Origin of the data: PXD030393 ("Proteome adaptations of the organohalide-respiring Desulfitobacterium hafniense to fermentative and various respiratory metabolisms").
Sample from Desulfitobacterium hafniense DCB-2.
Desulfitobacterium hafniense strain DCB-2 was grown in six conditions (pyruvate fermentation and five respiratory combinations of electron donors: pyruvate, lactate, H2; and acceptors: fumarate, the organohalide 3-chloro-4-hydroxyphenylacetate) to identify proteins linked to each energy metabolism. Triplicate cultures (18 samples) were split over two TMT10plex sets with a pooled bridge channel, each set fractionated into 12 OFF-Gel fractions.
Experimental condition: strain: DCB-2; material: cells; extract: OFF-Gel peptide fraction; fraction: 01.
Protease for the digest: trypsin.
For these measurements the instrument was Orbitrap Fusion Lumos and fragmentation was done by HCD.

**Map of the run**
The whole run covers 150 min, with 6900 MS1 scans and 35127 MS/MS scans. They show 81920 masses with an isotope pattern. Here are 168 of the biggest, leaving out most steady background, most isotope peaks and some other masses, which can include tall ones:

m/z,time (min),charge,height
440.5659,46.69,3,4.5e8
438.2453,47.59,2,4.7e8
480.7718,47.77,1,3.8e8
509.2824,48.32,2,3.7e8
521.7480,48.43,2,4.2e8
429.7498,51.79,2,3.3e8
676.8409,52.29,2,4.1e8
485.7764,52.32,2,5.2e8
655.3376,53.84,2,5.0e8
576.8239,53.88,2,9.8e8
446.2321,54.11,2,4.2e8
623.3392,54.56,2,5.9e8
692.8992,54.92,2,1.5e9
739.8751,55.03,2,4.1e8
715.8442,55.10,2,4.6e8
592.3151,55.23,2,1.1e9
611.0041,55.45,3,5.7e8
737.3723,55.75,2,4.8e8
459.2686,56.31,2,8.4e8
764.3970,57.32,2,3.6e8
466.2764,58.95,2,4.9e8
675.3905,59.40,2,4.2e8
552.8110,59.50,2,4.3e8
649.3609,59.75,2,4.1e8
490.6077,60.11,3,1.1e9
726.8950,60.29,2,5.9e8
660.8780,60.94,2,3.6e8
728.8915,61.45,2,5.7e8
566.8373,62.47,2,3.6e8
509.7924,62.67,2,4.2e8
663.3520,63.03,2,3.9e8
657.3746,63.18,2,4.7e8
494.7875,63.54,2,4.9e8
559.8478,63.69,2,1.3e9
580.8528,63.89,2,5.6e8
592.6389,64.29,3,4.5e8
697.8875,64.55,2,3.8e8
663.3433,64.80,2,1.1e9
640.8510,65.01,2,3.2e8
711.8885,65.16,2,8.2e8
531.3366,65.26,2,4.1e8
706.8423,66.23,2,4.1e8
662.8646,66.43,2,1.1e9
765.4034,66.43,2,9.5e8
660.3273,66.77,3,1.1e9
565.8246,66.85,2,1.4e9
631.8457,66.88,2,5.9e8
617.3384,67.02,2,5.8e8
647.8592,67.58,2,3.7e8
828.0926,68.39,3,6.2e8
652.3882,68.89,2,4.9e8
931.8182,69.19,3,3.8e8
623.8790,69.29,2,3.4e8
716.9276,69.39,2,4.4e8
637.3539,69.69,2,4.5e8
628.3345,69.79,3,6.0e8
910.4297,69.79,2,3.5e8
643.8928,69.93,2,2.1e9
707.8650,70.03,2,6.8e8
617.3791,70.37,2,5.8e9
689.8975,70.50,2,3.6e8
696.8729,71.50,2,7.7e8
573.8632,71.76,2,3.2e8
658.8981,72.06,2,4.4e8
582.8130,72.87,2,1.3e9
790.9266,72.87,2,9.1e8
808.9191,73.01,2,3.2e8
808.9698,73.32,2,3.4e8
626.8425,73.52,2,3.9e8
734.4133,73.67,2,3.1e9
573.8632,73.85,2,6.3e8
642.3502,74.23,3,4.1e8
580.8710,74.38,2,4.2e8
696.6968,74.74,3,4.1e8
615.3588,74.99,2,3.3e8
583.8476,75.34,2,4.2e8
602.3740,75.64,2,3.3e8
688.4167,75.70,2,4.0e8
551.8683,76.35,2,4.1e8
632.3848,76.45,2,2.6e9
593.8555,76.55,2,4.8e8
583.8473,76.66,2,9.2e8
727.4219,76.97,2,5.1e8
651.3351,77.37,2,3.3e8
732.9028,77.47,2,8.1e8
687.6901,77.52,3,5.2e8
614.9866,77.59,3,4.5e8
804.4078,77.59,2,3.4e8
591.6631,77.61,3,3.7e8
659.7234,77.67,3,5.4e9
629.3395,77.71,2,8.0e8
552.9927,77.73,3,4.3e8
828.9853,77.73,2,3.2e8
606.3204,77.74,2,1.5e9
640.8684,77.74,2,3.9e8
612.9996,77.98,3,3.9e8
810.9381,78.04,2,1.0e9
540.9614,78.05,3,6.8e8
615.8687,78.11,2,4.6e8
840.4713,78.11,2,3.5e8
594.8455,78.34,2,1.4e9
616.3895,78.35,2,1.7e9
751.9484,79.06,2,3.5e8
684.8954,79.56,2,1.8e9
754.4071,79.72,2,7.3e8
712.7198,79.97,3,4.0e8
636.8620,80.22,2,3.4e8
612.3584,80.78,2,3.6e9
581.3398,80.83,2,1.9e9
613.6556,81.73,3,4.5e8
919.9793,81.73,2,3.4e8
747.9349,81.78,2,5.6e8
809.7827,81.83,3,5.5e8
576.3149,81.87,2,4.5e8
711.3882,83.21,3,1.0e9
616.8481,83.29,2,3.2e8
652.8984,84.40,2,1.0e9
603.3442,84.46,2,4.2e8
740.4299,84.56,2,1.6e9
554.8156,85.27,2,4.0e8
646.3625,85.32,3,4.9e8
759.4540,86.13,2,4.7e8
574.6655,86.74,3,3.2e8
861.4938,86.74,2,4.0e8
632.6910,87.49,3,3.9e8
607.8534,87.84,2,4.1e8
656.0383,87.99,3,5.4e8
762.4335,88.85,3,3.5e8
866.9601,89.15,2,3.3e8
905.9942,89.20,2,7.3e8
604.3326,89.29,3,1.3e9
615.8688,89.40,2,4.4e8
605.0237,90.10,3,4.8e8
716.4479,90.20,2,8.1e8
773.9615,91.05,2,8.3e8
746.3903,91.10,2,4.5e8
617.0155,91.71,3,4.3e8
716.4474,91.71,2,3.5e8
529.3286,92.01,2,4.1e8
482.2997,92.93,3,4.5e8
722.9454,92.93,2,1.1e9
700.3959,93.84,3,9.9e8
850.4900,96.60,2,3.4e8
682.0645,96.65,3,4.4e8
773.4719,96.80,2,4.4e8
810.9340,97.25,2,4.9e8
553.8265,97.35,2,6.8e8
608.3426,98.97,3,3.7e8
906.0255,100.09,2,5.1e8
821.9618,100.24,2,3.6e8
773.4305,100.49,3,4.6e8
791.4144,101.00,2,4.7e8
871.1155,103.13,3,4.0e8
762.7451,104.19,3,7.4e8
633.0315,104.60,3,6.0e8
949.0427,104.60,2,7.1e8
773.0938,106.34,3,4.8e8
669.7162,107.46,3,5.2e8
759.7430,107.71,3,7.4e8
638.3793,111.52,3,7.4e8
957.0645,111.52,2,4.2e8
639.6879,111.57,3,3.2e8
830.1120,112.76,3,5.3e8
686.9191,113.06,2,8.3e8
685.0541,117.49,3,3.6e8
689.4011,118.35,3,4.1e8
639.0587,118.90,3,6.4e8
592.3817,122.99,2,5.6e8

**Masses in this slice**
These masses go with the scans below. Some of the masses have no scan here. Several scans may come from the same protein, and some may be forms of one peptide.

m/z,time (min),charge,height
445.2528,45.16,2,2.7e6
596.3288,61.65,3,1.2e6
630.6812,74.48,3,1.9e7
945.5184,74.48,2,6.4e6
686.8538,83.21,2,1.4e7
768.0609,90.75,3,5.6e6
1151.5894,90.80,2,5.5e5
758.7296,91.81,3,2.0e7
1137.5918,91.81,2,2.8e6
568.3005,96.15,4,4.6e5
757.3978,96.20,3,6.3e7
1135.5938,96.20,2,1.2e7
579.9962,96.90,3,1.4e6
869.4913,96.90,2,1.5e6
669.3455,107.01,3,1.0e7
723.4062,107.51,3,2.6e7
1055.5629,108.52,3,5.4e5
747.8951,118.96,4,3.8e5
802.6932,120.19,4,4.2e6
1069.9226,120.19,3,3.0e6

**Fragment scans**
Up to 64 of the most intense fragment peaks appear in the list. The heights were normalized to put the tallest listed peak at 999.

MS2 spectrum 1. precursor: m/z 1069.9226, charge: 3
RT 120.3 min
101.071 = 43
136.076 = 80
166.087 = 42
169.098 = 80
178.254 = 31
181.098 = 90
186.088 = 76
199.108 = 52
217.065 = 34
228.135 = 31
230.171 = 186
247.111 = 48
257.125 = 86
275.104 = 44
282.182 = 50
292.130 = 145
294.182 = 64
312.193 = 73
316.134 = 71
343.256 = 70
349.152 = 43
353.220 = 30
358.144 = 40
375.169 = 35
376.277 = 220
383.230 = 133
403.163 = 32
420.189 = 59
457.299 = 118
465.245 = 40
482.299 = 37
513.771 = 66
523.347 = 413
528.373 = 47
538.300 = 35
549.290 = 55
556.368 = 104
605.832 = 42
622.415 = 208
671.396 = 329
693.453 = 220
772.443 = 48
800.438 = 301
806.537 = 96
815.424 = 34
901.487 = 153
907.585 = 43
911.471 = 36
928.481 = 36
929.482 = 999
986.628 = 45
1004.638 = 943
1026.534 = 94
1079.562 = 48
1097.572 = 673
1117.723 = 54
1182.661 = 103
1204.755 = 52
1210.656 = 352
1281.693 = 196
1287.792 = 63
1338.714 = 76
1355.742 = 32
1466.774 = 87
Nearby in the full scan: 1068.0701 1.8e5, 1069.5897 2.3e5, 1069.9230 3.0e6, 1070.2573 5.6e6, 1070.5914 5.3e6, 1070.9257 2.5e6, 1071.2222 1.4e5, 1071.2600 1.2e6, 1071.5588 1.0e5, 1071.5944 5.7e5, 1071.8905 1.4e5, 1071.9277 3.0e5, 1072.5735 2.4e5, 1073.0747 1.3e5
Fragment assignments: Q immonium (101.071), Y immonium (136.076), int(PA) (169.098), int(PT-H2O) (181.098), int(GQ) (186.088), int(PT) (199.108), int(QV) (228.135), whole tag (230.171), int(VM(ox)) (247.111), int(AGQ) (257.125), int(PAI) (282.182), int(QY) (292.130), int(IPT-H2O) (294.182), int(IPT) (312.193), b1 (343.256), int(GQY) (349.152), int(PAIA) (353.220), int(QVM(ox)) (375.169), y1 (376.277), int(PTLA) (383.230), int(QYQ) (420.189), b2 (457.299), int(PTLAV) (482.299), y2 (523.347), a3 (528.373), int(PAIAGQ) (538.300), b3 (556.368), y3 (622.415), b4 (671.396), y4 (693.453), a5 (772.443), b5 (800.438), y5 (806.537), a6 (901.487), y6 (907.585), b6-H2O (911.471), b6 (929.482), y7-H2O (986.628), y7 (1004.638), b7 (1026.534), b8-H2O (1079.562), b8 (1097.572), y8 (1117.723), a9 (1182.661), y9 (1204.755), b9 (1210.656), b10 (1281.693), y10-CH4SO (1287.792), b11 (1338.714), b12 (1466.774)
Proposed sequence: (tmt)-LNVDEEPAIAGQYQVM(ox)SIPTLAVFK(tmt) 0.99

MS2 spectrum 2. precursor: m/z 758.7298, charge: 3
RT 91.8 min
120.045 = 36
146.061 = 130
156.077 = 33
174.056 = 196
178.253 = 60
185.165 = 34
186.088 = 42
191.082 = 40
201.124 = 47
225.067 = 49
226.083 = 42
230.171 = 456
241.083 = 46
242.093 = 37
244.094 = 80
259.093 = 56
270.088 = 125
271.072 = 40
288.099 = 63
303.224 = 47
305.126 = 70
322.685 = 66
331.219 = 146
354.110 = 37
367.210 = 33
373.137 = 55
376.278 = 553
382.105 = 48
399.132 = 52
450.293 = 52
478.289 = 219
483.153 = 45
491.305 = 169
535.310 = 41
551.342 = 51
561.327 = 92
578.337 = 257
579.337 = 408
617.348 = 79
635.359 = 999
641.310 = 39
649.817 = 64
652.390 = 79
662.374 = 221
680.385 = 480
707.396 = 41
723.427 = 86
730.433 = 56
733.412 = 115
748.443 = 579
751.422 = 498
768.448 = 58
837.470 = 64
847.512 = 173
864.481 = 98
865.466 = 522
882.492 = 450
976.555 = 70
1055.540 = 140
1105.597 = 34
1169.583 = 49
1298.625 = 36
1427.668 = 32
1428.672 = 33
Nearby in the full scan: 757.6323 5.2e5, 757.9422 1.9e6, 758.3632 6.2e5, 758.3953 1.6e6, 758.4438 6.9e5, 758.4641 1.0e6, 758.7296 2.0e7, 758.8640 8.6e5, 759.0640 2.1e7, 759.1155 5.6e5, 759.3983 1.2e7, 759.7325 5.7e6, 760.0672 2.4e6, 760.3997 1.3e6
Fragment assignments: int(AN) (186.088), int(NE-H2O) (226.083), whole tag (230.171), int(EE-H2O) (241.083), int(NE) (244.094), int(EE) (259.093), a1 (303.224), int(NW(kyn)) (305.126), b1 (331.219), int(NEE) (373.137), y1 (376.278), a2 (450.293), b2 (478.289), y2 (491.305), a3 (551.342), b3-H2O (561.327), y3 (578.337), b3 (579.337), y4-H2O (617.348), y4 (635.359), a4 (652.390), b4-H2O (662.374), b4 (680.385), a5 (723.427), y5-H2O (730.433), b5-H2O (733.412), y5 (748.443), b5 (751.422), a6 (837.470), y6 (847.512), b6 (865.466), y7 (976.555), b7 (1055.540), y8 (1105.597), b8 (1169.583), b9 (1298.625), b10 (1427.668), b10+i (1428.672)
Proposed sequence: (tmt)-TFTTANW(kyn)NEEVLGSDK(tmt) 0.90

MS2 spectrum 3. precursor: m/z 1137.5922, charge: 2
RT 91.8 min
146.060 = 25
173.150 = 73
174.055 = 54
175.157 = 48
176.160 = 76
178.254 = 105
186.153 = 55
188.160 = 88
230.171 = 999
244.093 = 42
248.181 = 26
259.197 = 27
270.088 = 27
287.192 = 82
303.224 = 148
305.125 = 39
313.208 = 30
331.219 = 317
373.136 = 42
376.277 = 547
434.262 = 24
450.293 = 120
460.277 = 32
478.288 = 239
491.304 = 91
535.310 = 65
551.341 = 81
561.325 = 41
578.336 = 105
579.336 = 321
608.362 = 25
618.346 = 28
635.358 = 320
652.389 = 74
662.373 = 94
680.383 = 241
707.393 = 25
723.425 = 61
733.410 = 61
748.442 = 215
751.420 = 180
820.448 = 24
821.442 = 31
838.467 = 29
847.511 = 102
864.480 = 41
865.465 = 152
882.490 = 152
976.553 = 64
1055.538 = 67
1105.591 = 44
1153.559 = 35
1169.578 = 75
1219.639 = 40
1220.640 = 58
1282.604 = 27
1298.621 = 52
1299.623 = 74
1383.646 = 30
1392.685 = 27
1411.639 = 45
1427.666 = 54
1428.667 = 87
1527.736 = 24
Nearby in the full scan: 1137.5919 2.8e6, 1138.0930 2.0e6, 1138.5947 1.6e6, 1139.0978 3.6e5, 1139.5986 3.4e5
The same neutral mass as scan 2, in a different charge state and at about the same time. Shared peaks include that scan's y1, y2, y3, y4, y5, y6, y7 and y8.
Fragment assignments: whole tag (230.171), int(NE) (244.093), a1 (303.224), int(NW(kyn)) (305.125), b1 (331.219), int(NEE) (373.136), y1 (376.277), a2 (450.293), b2-H2O (460.277), b2 (478.288), y2 (491.304), a3 (551.341), b3-H2O (561.325), y3 (578.336), b3 (579.336), y4 (635.358), a4 (652.389), b4-H2O (662.373), b4 (680.383), a5 (723.425), b5-H2O (733.410), y5 (748.442), b5 (751.420), y6 (847.511), b6 (865.465), y7 (976.553), b7 (1055.538), y8 (1105.591), b8 (1169.578), y9 (1219.639), y9+i (1220.640), b9 (1298.621), b9+i (1299.623), y10-NH3 (1392.685), b10 (1427.666), b10+i (1428.667)
Proposed sequence: (tmt)-TFTTANW(kyn)NEEVLGSDK(tmt) 0.90

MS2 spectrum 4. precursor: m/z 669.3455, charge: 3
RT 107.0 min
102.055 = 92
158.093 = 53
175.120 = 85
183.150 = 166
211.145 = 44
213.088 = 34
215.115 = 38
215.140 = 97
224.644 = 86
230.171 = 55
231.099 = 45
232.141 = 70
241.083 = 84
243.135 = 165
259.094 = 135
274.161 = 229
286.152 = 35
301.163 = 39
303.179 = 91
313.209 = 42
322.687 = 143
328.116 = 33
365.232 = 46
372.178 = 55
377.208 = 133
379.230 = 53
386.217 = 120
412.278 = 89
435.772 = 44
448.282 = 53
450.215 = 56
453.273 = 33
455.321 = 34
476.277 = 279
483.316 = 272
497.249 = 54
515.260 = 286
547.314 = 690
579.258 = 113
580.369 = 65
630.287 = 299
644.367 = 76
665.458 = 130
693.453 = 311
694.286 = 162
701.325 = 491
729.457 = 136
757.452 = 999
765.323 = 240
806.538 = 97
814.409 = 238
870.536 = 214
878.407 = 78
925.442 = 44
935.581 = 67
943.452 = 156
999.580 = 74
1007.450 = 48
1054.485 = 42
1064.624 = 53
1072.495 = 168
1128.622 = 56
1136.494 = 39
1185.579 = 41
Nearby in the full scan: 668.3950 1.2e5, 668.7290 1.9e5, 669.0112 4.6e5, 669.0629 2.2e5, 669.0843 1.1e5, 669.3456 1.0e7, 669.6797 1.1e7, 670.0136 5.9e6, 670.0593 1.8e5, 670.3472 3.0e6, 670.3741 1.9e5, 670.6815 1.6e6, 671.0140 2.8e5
Fragment assignments: E immonium (102.055), y1-NH3 (158.093), y1 (175.120), int(PI-CO) (183.150), int(PI) (211.145), y2-NH3 (215.115), int(IE-CO) (215.140), whole tag (230.171), int(EE-CO) (231.099), y2 (232.141), int(EE-H2O) (241.083), int(IE) (243.135), int(EE) (259.094), y3-NH3 (286.152), y3 (303.179), int(IEE) (372.178), b1 (377.208), y4-CH4SO (386.217), b2-CH4SO (412.278), a2 (448.282), y4 (450.215), int(PIIE) (453.273), b2 (476.277), b3-CH4SO (483.316), y5-CH4SO (515.260), b3 (547.314), y5 (579.258), b4-CH4SO (580.369), y6-CH4SO (630.287), b4 (644.367), b5-CH4SO (693.453), y6 (694.286), y7-CH4SO (701.325), a5 (729.457), b5 (757.452), y7 (765.323), b6-CH4SO (806.538), y8-CH4SO (814.409), b6 (870.536), y8 (878.407), b7-CH4SO (935.581), y9-CH4SO (943.452), b7 (999.580), y9 (1007.450), b8-CH4SO (1064.624), y10-CH4SO (1072.495), b8 (1128.622), y10 (1136.494), y11-CH4SO (1185.579)
Proposed sequence: (tmt)-M(ox)VAPIIEELADEM(ox)AGR 0.99

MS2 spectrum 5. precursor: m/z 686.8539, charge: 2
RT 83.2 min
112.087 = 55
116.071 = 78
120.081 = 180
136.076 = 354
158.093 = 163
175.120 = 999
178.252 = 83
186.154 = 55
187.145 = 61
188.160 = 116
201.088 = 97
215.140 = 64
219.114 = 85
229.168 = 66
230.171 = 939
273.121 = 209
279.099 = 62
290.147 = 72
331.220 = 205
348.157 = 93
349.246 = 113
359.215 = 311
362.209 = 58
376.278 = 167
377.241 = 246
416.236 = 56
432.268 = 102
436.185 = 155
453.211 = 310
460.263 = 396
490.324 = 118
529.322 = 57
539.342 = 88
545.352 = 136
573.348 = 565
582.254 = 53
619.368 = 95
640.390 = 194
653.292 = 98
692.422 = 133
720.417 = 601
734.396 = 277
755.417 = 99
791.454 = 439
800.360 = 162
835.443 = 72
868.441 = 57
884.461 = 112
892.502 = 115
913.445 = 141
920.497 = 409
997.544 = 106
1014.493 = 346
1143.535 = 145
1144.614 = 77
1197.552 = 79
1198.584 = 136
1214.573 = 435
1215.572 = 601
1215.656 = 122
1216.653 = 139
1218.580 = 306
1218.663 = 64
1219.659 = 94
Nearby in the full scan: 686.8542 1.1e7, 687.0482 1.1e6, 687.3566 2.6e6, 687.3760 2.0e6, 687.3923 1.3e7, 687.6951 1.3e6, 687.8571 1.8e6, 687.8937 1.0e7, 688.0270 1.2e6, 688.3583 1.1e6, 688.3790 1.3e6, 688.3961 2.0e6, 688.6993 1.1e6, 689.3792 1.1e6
Fragment assignments: R-NH3 immonium (112.087), F immonium (120.081), Y immonium (136.076), y1-NH3 (158.093), y1 (175.120), int(TL-CO) (187.145), int(AE) (201.088), int(TL) (215.140), int(FA) (219.114), whole tag (230.171), y2-NH3 (273.121), int(YD) (279.099), y2 (290.147), a1 (331.220), int(FAE) (348.157), b1 (359.215), int(TLF) (362.209), a2 (432.268), y3-NH3 (436.185), y3 (453.211), b2 (460.263), a3 (545.352), b3 (573.348), y4 (582.254), y5 (653.292), a4 (692.422), b4 (720.417), b5 (791.454), y6 (800.360), a6 (892.502), y7 (913.445), b6 (920.497), y8 (1014.493), b8 (1198.584)
Proposed sequence: (tmt)-ETLFAEYDR 0.99

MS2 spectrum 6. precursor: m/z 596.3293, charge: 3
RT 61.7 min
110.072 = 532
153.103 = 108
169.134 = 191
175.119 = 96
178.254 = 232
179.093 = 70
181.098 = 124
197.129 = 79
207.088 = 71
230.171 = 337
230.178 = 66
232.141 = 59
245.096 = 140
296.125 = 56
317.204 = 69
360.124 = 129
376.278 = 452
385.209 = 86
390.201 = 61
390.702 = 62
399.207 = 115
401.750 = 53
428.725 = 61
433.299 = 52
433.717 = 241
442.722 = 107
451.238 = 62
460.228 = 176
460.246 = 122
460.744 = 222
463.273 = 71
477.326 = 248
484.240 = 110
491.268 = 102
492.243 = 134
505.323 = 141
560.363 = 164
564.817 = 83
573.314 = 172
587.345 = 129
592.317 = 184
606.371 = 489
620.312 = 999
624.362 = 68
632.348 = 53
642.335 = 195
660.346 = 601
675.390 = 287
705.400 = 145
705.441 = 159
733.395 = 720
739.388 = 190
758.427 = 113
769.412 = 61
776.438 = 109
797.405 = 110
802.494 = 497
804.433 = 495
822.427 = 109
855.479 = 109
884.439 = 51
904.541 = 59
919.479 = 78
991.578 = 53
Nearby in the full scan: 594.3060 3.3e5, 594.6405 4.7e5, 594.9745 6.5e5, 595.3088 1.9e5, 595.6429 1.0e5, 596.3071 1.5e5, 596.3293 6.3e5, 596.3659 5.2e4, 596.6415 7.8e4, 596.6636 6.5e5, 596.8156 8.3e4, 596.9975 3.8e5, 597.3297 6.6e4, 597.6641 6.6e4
Fragment assignments: H immonium (110.072), whole tag (230.171), a1 (317.204), y1 (376.278), int(STPV) (385.209), b5-H2O²⁺ (390.201), b5-H2O²⁺+i (390.702), b5²⁺ (399.207), y5²⁺ (401.750), b6-H2O²⁺ (433.717), b6²⁺ (442.722), b2 (460.228), b7-H2O²⁺ (484.240), y2 (505.323), b3 (573.314), y3 (606.371), a4 (632.348), b4-H2O (642.335), b4 (660.346), y4 (705.441), a5 (769.412), b5 (797.405), y5 (802.494), b6 (884.439)
Proposed sequence: (tmt)-DDISHSTPVTEK(tmt) 0.99

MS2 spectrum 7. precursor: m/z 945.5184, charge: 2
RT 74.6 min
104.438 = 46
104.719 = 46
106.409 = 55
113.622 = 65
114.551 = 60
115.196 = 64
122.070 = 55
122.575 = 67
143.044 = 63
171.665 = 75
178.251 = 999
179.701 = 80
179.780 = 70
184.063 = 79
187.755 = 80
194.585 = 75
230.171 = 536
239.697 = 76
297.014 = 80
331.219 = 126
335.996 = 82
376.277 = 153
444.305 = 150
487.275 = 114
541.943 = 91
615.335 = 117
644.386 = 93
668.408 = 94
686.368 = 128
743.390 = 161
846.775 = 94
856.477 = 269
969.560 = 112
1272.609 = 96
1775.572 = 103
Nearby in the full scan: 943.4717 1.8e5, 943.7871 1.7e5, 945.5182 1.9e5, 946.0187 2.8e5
Fragment assignments: whole tag (230.171), a1 (331.219), y1 (376.277), b2 (487.275), b3 (615.335), b4 (686.368), b5 (743.390), b6 (856.477), b7 (969.560)
Proposed sequence: (tmt)-EQQAGLLSEEEAK(tmt) 0.99

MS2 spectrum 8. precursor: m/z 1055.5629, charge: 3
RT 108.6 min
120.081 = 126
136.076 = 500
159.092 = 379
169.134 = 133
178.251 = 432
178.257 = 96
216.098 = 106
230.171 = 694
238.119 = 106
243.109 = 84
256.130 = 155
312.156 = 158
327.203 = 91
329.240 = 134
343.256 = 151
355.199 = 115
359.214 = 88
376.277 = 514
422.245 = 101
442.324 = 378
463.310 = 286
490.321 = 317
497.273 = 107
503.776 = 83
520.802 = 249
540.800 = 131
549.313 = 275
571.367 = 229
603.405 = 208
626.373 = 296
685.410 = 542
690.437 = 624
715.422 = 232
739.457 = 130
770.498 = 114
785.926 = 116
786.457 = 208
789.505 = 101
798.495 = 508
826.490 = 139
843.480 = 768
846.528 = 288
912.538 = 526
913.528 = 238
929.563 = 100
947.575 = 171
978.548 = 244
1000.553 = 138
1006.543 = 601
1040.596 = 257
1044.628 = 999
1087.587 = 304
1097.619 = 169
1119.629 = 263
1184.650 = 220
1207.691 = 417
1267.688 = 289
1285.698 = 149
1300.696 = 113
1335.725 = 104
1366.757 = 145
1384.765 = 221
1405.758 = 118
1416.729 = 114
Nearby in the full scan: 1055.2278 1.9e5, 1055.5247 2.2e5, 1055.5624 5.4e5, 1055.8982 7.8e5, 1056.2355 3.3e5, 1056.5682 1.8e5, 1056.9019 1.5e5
Fragment assignments: no assignments
Proposed sequence: no confident match

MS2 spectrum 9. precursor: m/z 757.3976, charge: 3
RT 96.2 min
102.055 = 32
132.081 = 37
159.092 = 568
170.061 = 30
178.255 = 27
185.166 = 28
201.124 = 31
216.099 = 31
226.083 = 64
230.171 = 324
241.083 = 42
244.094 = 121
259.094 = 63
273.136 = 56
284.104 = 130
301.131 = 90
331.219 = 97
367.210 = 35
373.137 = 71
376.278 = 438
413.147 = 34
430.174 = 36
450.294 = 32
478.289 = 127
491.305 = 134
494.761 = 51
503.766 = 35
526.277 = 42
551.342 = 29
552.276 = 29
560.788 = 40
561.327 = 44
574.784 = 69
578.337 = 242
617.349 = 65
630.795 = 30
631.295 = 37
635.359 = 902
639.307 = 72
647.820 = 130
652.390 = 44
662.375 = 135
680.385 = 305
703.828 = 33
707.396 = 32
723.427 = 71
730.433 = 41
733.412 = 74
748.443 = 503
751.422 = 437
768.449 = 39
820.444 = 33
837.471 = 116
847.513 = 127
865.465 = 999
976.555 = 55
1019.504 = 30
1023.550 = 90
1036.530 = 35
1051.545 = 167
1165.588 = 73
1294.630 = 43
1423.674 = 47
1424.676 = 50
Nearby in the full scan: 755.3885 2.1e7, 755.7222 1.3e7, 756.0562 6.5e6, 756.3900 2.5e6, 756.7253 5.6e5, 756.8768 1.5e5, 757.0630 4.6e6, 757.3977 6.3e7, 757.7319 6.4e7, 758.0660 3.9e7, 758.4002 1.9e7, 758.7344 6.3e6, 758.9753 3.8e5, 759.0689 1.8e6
Compared with scan 2, this peptide measures about 4.00 Da lighter. Recurring here: that scan's b6, y1, y2, y3, y4, y5, y6 and y7. Shifted by that mass: scan 2's b7 to 1051.545, b8 to 1165.588, b9 to 1294.630, b10 to 1423.674.
Fragment assignments: E immonium (102.055), W immonium (159.092), int(NE-CO) (216.099), int(NE-H2O) (226.083), whole tag (230.171), int(EE-H2O) (241.083), int(NE) (244.094), int(EE) (259.094), int(NW-CO) (273.136), int(NW) (301.131), b1 (331.219), int(NEE) (373.137), y1 (376.278), int(WNE) (430.174), a2 (450.294), b2 (478.289), y2 (491.305), a3 (551.342), b3-H2O (561.327), y3 (578.337), y4-H2O (617.349), y4 (635.359), a4 (652.390), b4-H2O (662.375), b4 (680.385), a5 (723.427), y5-H2O (730.433), b5-H2O (733.412), y5 (748.443), b5 (751.422), a6 (837.471), y6 (847.513), b6 (865.465), y7 (976.555), a7 (1023.550), b7 (1051.545), b8 (1165.588), b9 (1294.630), b10 (1423.674), b10+i (1424.676)
Proposed sequence: (tmt)-TFTTANWNEEVLGSDK(tmt) 0.99

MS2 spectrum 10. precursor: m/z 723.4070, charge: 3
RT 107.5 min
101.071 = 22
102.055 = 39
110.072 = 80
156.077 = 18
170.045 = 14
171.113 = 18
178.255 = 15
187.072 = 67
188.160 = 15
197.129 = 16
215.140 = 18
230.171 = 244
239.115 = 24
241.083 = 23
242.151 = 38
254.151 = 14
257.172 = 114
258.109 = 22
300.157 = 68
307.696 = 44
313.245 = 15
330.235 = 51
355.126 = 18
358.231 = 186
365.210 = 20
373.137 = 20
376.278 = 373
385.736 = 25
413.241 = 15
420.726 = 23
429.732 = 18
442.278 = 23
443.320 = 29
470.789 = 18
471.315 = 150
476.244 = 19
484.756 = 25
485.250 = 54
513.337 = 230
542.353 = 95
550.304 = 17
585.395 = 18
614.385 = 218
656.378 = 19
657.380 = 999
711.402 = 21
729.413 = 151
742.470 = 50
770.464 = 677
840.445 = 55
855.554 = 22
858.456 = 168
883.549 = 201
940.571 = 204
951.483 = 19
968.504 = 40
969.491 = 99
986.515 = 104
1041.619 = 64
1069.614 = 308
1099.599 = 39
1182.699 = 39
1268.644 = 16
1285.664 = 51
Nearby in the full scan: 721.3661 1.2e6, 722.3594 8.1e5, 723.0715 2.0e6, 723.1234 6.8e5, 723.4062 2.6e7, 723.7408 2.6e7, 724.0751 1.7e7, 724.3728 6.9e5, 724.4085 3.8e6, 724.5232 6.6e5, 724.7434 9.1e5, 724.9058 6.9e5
Fragment assignments: Q immonium (101.071), E immonium (102.055), H immonium (110.072), int(IG) (171.113), int(AD) (187.072), whole tag (230.171), int(TH) (239.115), int(IQ) (242.151), y2²⁺ (257.172), int(QE) (258.109), int(IAD) (300.157), y3²⁺ (307.696), a1 (330.235), int(QED-H2O) (355.126), b1 (358.231), y4²⁺ (365.210), int(QED) (373.137), y1 (376.278), int(IADL) (413.241), y5-H2O²⁺ (420.726), y5²⁺ (429.732), a2 (443.320), b2 (471.315), y6-H2O²⁺ (484.756), y6-NH3²⁺ (485.250), y2 (513.337), b3 (542.353), y7²⁺ (550.304), y3 (614.385), b4 (657.380), y4-H2O (711.402), y4 (729.413), a5 (742.470), b5 (770.464), y5-H2O (840.445), a6 (855.554), y5 (858.456), b6 (883.549), b7 (940.571), y6-H2O (968.504), y6-NH3 (969.491), y6 (986.515), a8 (1041.619), b8 (1069.614), y7 (1099.599), b9 (1182.699), y9-NH3 (1268.644), y9 (1285.664)
Proposed sequence: (tmt)-QIADLIGEIQEDTHK(tmt) 0.99

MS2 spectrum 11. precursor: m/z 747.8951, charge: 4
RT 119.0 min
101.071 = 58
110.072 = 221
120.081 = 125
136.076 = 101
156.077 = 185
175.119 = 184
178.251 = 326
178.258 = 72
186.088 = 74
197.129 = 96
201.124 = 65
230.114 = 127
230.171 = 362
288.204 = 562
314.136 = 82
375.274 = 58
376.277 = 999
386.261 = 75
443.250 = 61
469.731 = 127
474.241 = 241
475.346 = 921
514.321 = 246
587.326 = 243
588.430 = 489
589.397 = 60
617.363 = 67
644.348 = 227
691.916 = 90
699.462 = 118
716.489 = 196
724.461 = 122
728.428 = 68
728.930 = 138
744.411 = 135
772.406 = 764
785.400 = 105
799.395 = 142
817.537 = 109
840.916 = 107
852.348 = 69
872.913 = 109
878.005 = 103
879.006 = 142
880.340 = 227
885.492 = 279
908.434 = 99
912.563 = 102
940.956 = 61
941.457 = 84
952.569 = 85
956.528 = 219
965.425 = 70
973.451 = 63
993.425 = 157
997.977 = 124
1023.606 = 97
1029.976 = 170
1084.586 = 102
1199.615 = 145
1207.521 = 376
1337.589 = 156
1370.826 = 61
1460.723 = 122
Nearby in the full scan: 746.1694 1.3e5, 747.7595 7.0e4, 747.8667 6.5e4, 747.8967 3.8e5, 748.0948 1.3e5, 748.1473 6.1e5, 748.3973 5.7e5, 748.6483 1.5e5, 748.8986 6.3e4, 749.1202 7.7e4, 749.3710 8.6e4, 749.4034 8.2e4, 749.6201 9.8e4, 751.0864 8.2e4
Fragment assignments: Q immonium (101.071), H immonium (110.072), F immonium (120.081), int(GQ) (186.088), int(TQ) (230.114), whole tag (230.171), y1 (376.277), b2 (474.241), y2 (475.346), y7-NH3²⁺ (514.321), b3 (587.326), y3 (588.430), b4 (644.348), y4-NH3 (699.462), y4 (716.489), a5 (744.411), b5 (772.406), b12²⁺ (799.395), y5 (817.537), b13²⁺ (872.913), b6 (885.492), b14²⁺ (908.434), b7 (956.528), b16²⁺ (1029.976), b8 (1084.586), b9 (1199.615), b11 (1460.723)
Proposed sequence: (tmt)-DELGQLAQDFNHM(ox)AENLTQLVK(tmt) 0.99

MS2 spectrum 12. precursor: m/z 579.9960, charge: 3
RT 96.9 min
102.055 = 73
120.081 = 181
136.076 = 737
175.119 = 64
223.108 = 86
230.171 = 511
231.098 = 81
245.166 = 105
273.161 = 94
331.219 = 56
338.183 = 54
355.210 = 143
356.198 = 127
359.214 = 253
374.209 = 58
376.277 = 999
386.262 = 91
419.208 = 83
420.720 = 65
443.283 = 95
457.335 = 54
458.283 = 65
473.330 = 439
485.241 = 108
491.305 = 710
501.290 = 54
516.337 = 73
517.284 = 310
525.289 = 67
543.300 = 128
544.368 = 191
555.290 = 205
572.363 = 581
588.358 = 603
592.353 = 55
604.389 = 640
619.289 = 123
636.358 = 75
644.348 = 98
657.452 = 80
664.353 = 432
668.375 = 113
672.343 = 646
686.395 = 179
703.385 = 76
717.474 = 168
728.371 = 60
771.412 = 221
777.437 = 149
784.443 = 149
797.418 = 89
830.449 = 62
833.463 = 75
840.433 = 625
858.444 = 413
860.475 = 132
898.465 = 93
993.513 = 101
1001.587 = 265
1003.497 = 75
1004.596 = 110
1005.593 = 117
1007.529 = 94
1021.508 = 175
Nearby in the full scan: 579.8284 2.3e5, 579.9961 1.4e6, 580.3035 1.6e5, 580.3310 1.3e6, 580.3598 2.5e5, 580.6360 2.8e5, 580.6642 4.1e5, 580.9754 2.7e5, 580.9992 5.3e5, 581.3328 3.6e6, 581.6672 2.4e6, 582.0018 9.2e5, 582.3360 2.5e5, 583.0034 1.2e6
Fragment assignments: E immonium (102.055), Y immonium (136.076), whole tag (230.171), a1 (331.219), b1 (359.214), y1 (376.277), y2 (491.305), b3-H2O (525.289), b3 (543.300), y3 (604.389), a4 (644.348), b4 (672.343), y4 (717.474), b5 (771.412), a6 (830.449), b6-H2O (840.433), b6 (858.444), a7 (993.513), b7-H2O (1003.497), b7 (1021.508)
Proposed sequence: (tmt)-EPSEVSYLLDK(tmt) 0.99

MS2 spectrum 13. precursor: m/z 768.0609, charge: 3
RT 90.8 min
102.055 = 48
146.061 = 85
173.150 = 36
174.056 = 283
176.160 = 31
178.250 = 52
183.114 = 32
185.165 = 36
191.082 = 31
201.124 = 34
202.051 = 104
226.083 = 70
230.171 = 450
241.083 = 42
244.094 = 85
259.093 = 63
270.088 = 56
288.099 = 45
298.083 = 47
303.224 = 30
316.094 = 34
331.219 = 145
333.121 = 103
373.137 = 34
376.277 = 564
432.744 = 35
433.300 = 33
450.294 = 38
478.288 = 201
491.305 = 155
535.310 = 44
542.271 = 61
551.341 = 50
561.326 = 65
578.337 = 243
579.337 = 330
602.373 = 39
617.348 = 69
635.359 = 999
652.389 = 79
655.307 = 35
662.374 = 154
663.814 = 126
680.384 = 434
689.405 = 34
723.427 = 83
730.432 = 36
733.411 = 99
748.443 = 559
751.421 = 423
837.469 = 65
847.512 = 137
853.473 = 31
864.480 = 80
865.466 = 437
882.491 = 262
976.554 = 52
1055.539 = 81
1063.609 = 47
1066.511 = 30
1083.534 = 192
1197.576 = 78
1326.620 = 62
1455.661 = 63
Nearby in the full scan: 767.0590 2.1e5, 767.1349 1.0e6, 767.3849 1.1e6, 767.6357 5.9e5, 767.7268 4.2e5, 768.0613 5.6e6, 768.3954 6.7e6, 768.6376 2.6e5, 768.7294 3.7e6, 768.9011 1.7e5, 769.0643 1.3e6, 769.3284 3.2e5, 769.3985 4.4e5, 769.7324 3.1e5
Relative to scan 9, this peptide measures about 31.99 Da heavier. The peaks in common include scan 9's b6, y1, y2, y3, y4, y5, y6 and y7. Moved by the same mass: scan 9's b7 to 1083.534, b8 to 1197.576, b9 to 1326.620, b10 to 1455.661.
Fragment assignments: E immonium (102.055), int(NE-H2O) (226.083), whole tag (230.171), int(EE-H2O) (241.083), int(NE) (244.094), int(EE) (259.093), a1 (303.224), b1 (331.219), int(NW(diox)) (333.121), int(NEE) (373.137), y1 (376.277), a2 (450.294), b2 (478.288), y2 (491.305), a3 (551.341), b3-H2O (561.326), y3 (578.337), b3 (579.337), y4-H2O (617.348), y4 (635.359), a4 (652.389), b4-H2O (662.374), b4 (680.384), a5 (723.427), y5-H2O (730.432), b5-H2O (733.411), y5 (748.443), b5 (751.421), a6 (837.469), y6 (847.512), b6 (865.466), y7 (976.554), a7 (1055.539), b7-NH3 (1066.511), b7 (1083.534), b8 (1197.576), b9 (1326.620), b10 (1455.661)
Proposed sequence: (tmt)-TFTTANW(diox)NEEVLGSDK(tmt) 0.90

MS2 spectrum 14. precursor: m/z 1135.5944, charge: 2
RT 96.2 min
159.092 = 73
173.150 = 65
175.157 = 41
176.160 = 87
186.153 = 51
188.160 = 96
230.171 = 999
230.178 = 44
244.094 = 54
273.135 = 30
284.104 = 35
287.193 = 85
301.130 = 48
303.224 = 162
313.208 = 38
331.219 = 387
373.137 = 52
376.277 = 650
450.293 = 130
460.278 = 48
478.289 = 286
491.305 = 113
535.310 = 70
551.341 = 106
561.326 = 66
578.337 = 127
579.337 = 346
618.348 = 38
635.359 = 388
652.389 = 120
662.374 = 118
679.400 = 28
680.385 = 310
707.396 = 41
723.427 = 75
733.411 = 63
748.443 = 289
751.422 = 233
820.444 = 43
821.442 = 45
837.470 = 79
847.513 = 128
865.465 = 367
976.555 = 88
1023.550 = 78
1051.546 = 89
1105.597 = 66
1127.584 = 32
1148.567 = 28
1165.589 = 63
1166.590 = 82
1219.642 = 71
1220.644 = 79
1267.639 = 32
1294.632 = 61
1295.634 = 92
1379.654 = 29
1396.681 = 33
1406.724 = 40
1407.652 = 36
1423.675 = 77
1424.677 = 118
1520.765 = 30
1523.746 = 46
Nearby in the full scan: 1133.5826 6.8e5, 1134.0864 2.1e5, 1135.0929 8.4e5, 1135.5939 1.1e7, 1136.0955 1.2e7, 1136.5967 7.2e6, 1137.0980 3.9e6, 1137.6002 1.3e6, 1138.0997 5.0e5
Same neutral mass as scan 9, in a different charge state and at about the same time. The peaks in common include that scan's b10, y1, y2, y3, y4, y5, y6 and y7.
Fragment assignments: W immonium (159.092), whole tag (230.171), int(NE) (244.094), int(NW-CO) (273.135), int(NW) (301.130), a1 (303.224), b1 (331.219), int(NEE) (373.137), y1 (376.277), a2 (450.293), b2-H2O (460.278), b2 (478.289), y2 (491.305), a3 (551.341), b3-H2O (561.326), y3 (578.337), b3 (579.337), y4 (635.359), a4 (652.389), b4-H2O (662.374), b4 (680.385), a5 (723.427), b5-H2O (733.411), y5 (748.443), b5 (751.422), a6 (837.470), y6 (847.513), b6 (865.465), y7 (976.555), a7 (1023.550), b7 (1051.546), y8 (1105.597), b8-NH3 (1148.567), b8 (1165.589), b8+i (1166.590), y9 (1219.642), y9+i (1220.644), b9 (1294.632), b9+i (1295.634), b10 (1423.675), b10+i (1424.677)
Proposed sequence: (tmt)-TFTTANWNEEVLGSDK(tmt) 0.99

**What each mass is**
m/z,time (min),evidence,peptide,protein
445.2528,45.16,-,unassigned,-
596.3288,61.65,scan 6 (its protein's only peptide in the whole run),(tmt)-DDISHSTPVTEK(tmt),Reductive dehalogenase (B8FVZ1) (rests on one peptide)
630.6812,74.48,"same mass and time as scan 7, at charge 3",(tmt)-EQQAGLLSEEEAK(tmt),Methyl-accepting chemotaxis sensory transducer with Cache sensor (B8FY43)
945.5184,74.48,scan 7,(tmt)-EQQAGLLSEEEAK(tmt),Methyl-accepting chemotaxis sensory transducer with Cache sensor (B8FY43)
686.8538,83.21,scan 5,(tmt)-ETLFAEYDR,Methyl-accepting chemotaxis sensory transducer with Cache sensor (B8FY43)
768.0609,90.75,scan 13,(tmt)-TFTTANW(diox)NEEVLGSDK(tmt),Thioredoxin (B8FQR4)
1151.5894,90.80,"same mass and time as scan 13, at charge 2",(tmt)-TFTTANW(diox)NEEVLGSDK(tmt),Thioredoxin (B8FQR4)
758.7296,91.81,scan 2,(tmt)-TFTTANW(kyn)NEEVLGSDK(tmt),Thioredoxin (B8FQR4)
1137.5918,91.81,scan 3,(tmt)-TFTTANW(kyn)NEEVLGSDK(tmt),Thioredoxin (B8FQR4)
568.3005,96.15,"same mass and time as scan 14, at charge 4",(tmt)-TFTTANWNEEVLGSDK(tmt),Thioredoxin (B8FQR4)
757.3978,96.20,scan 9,(tmt)-TFTTANWNEEVLGSDK(tmt),Thioredoxin (B8FQR4)
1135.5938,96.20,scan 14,(tmt)-TFTTANWNEEVLGSDK(tmt),Thioredoxin (B8FQR4)
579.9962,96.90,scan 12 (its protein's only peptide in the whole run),(tmt)-EPSEVSYLLDK(tmt),cysteine desulfurase (B8FZM4) (rests on one peptide)
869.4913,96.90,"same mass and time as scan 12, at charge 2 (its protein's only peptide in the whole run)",(tmt)-EPSEVSYLLDK(tmt),cysteine desulfurase (B8FZM4) (rests on one peptide)
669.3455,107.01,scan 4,(tmt)-M(ox)VAPIIEELADEM(ox)AGR,Thioredoxin (B8FQR4)
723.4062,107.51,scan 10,(tmt)-QIADLIGEIQEDTHK(tmt),Methyl-accepting chemotaxis sensory transducer with Cache sensor (B8FY43)
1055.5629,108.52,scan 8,unassigned,-
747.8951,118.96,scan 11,(tmt)-DELGQLAQDFNHM(ox)AENLTQLVK(tmt),Methyl-accepting chemotaxis sensory transducer with Cache sensor (B8FY43)
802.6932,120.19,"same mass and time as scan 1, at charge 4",(tmt)-LNVDEEPAIAGQYQVM(ox)SIPTLAVFK(tmt),Thioredoxin (B8FQR4)
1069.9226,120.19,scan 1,(tmt)-LNVDEEPAIAGQYQVM(ox)SIPTLAVFK(tmt),Thioredoxin (B8FQR4)

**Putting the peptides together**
- Scans 1, 2, 3, 4, 9, 13 and 14: 3 peptides of Thioredoxin (Dhaf_3584, B8FQR4). These scans cover residues 8-23, 39-54 and 60-84 of its 109 residues.
- Scans 5, 7, 10 and 11: 4 peptides of Methyl-accepting chemotaxis sensory transducer with Cache sensor (Dhaf_0079, B8FY43). These scans cover residues 44-52, 71-83, 262-283 and 459-473 of its 588 residues.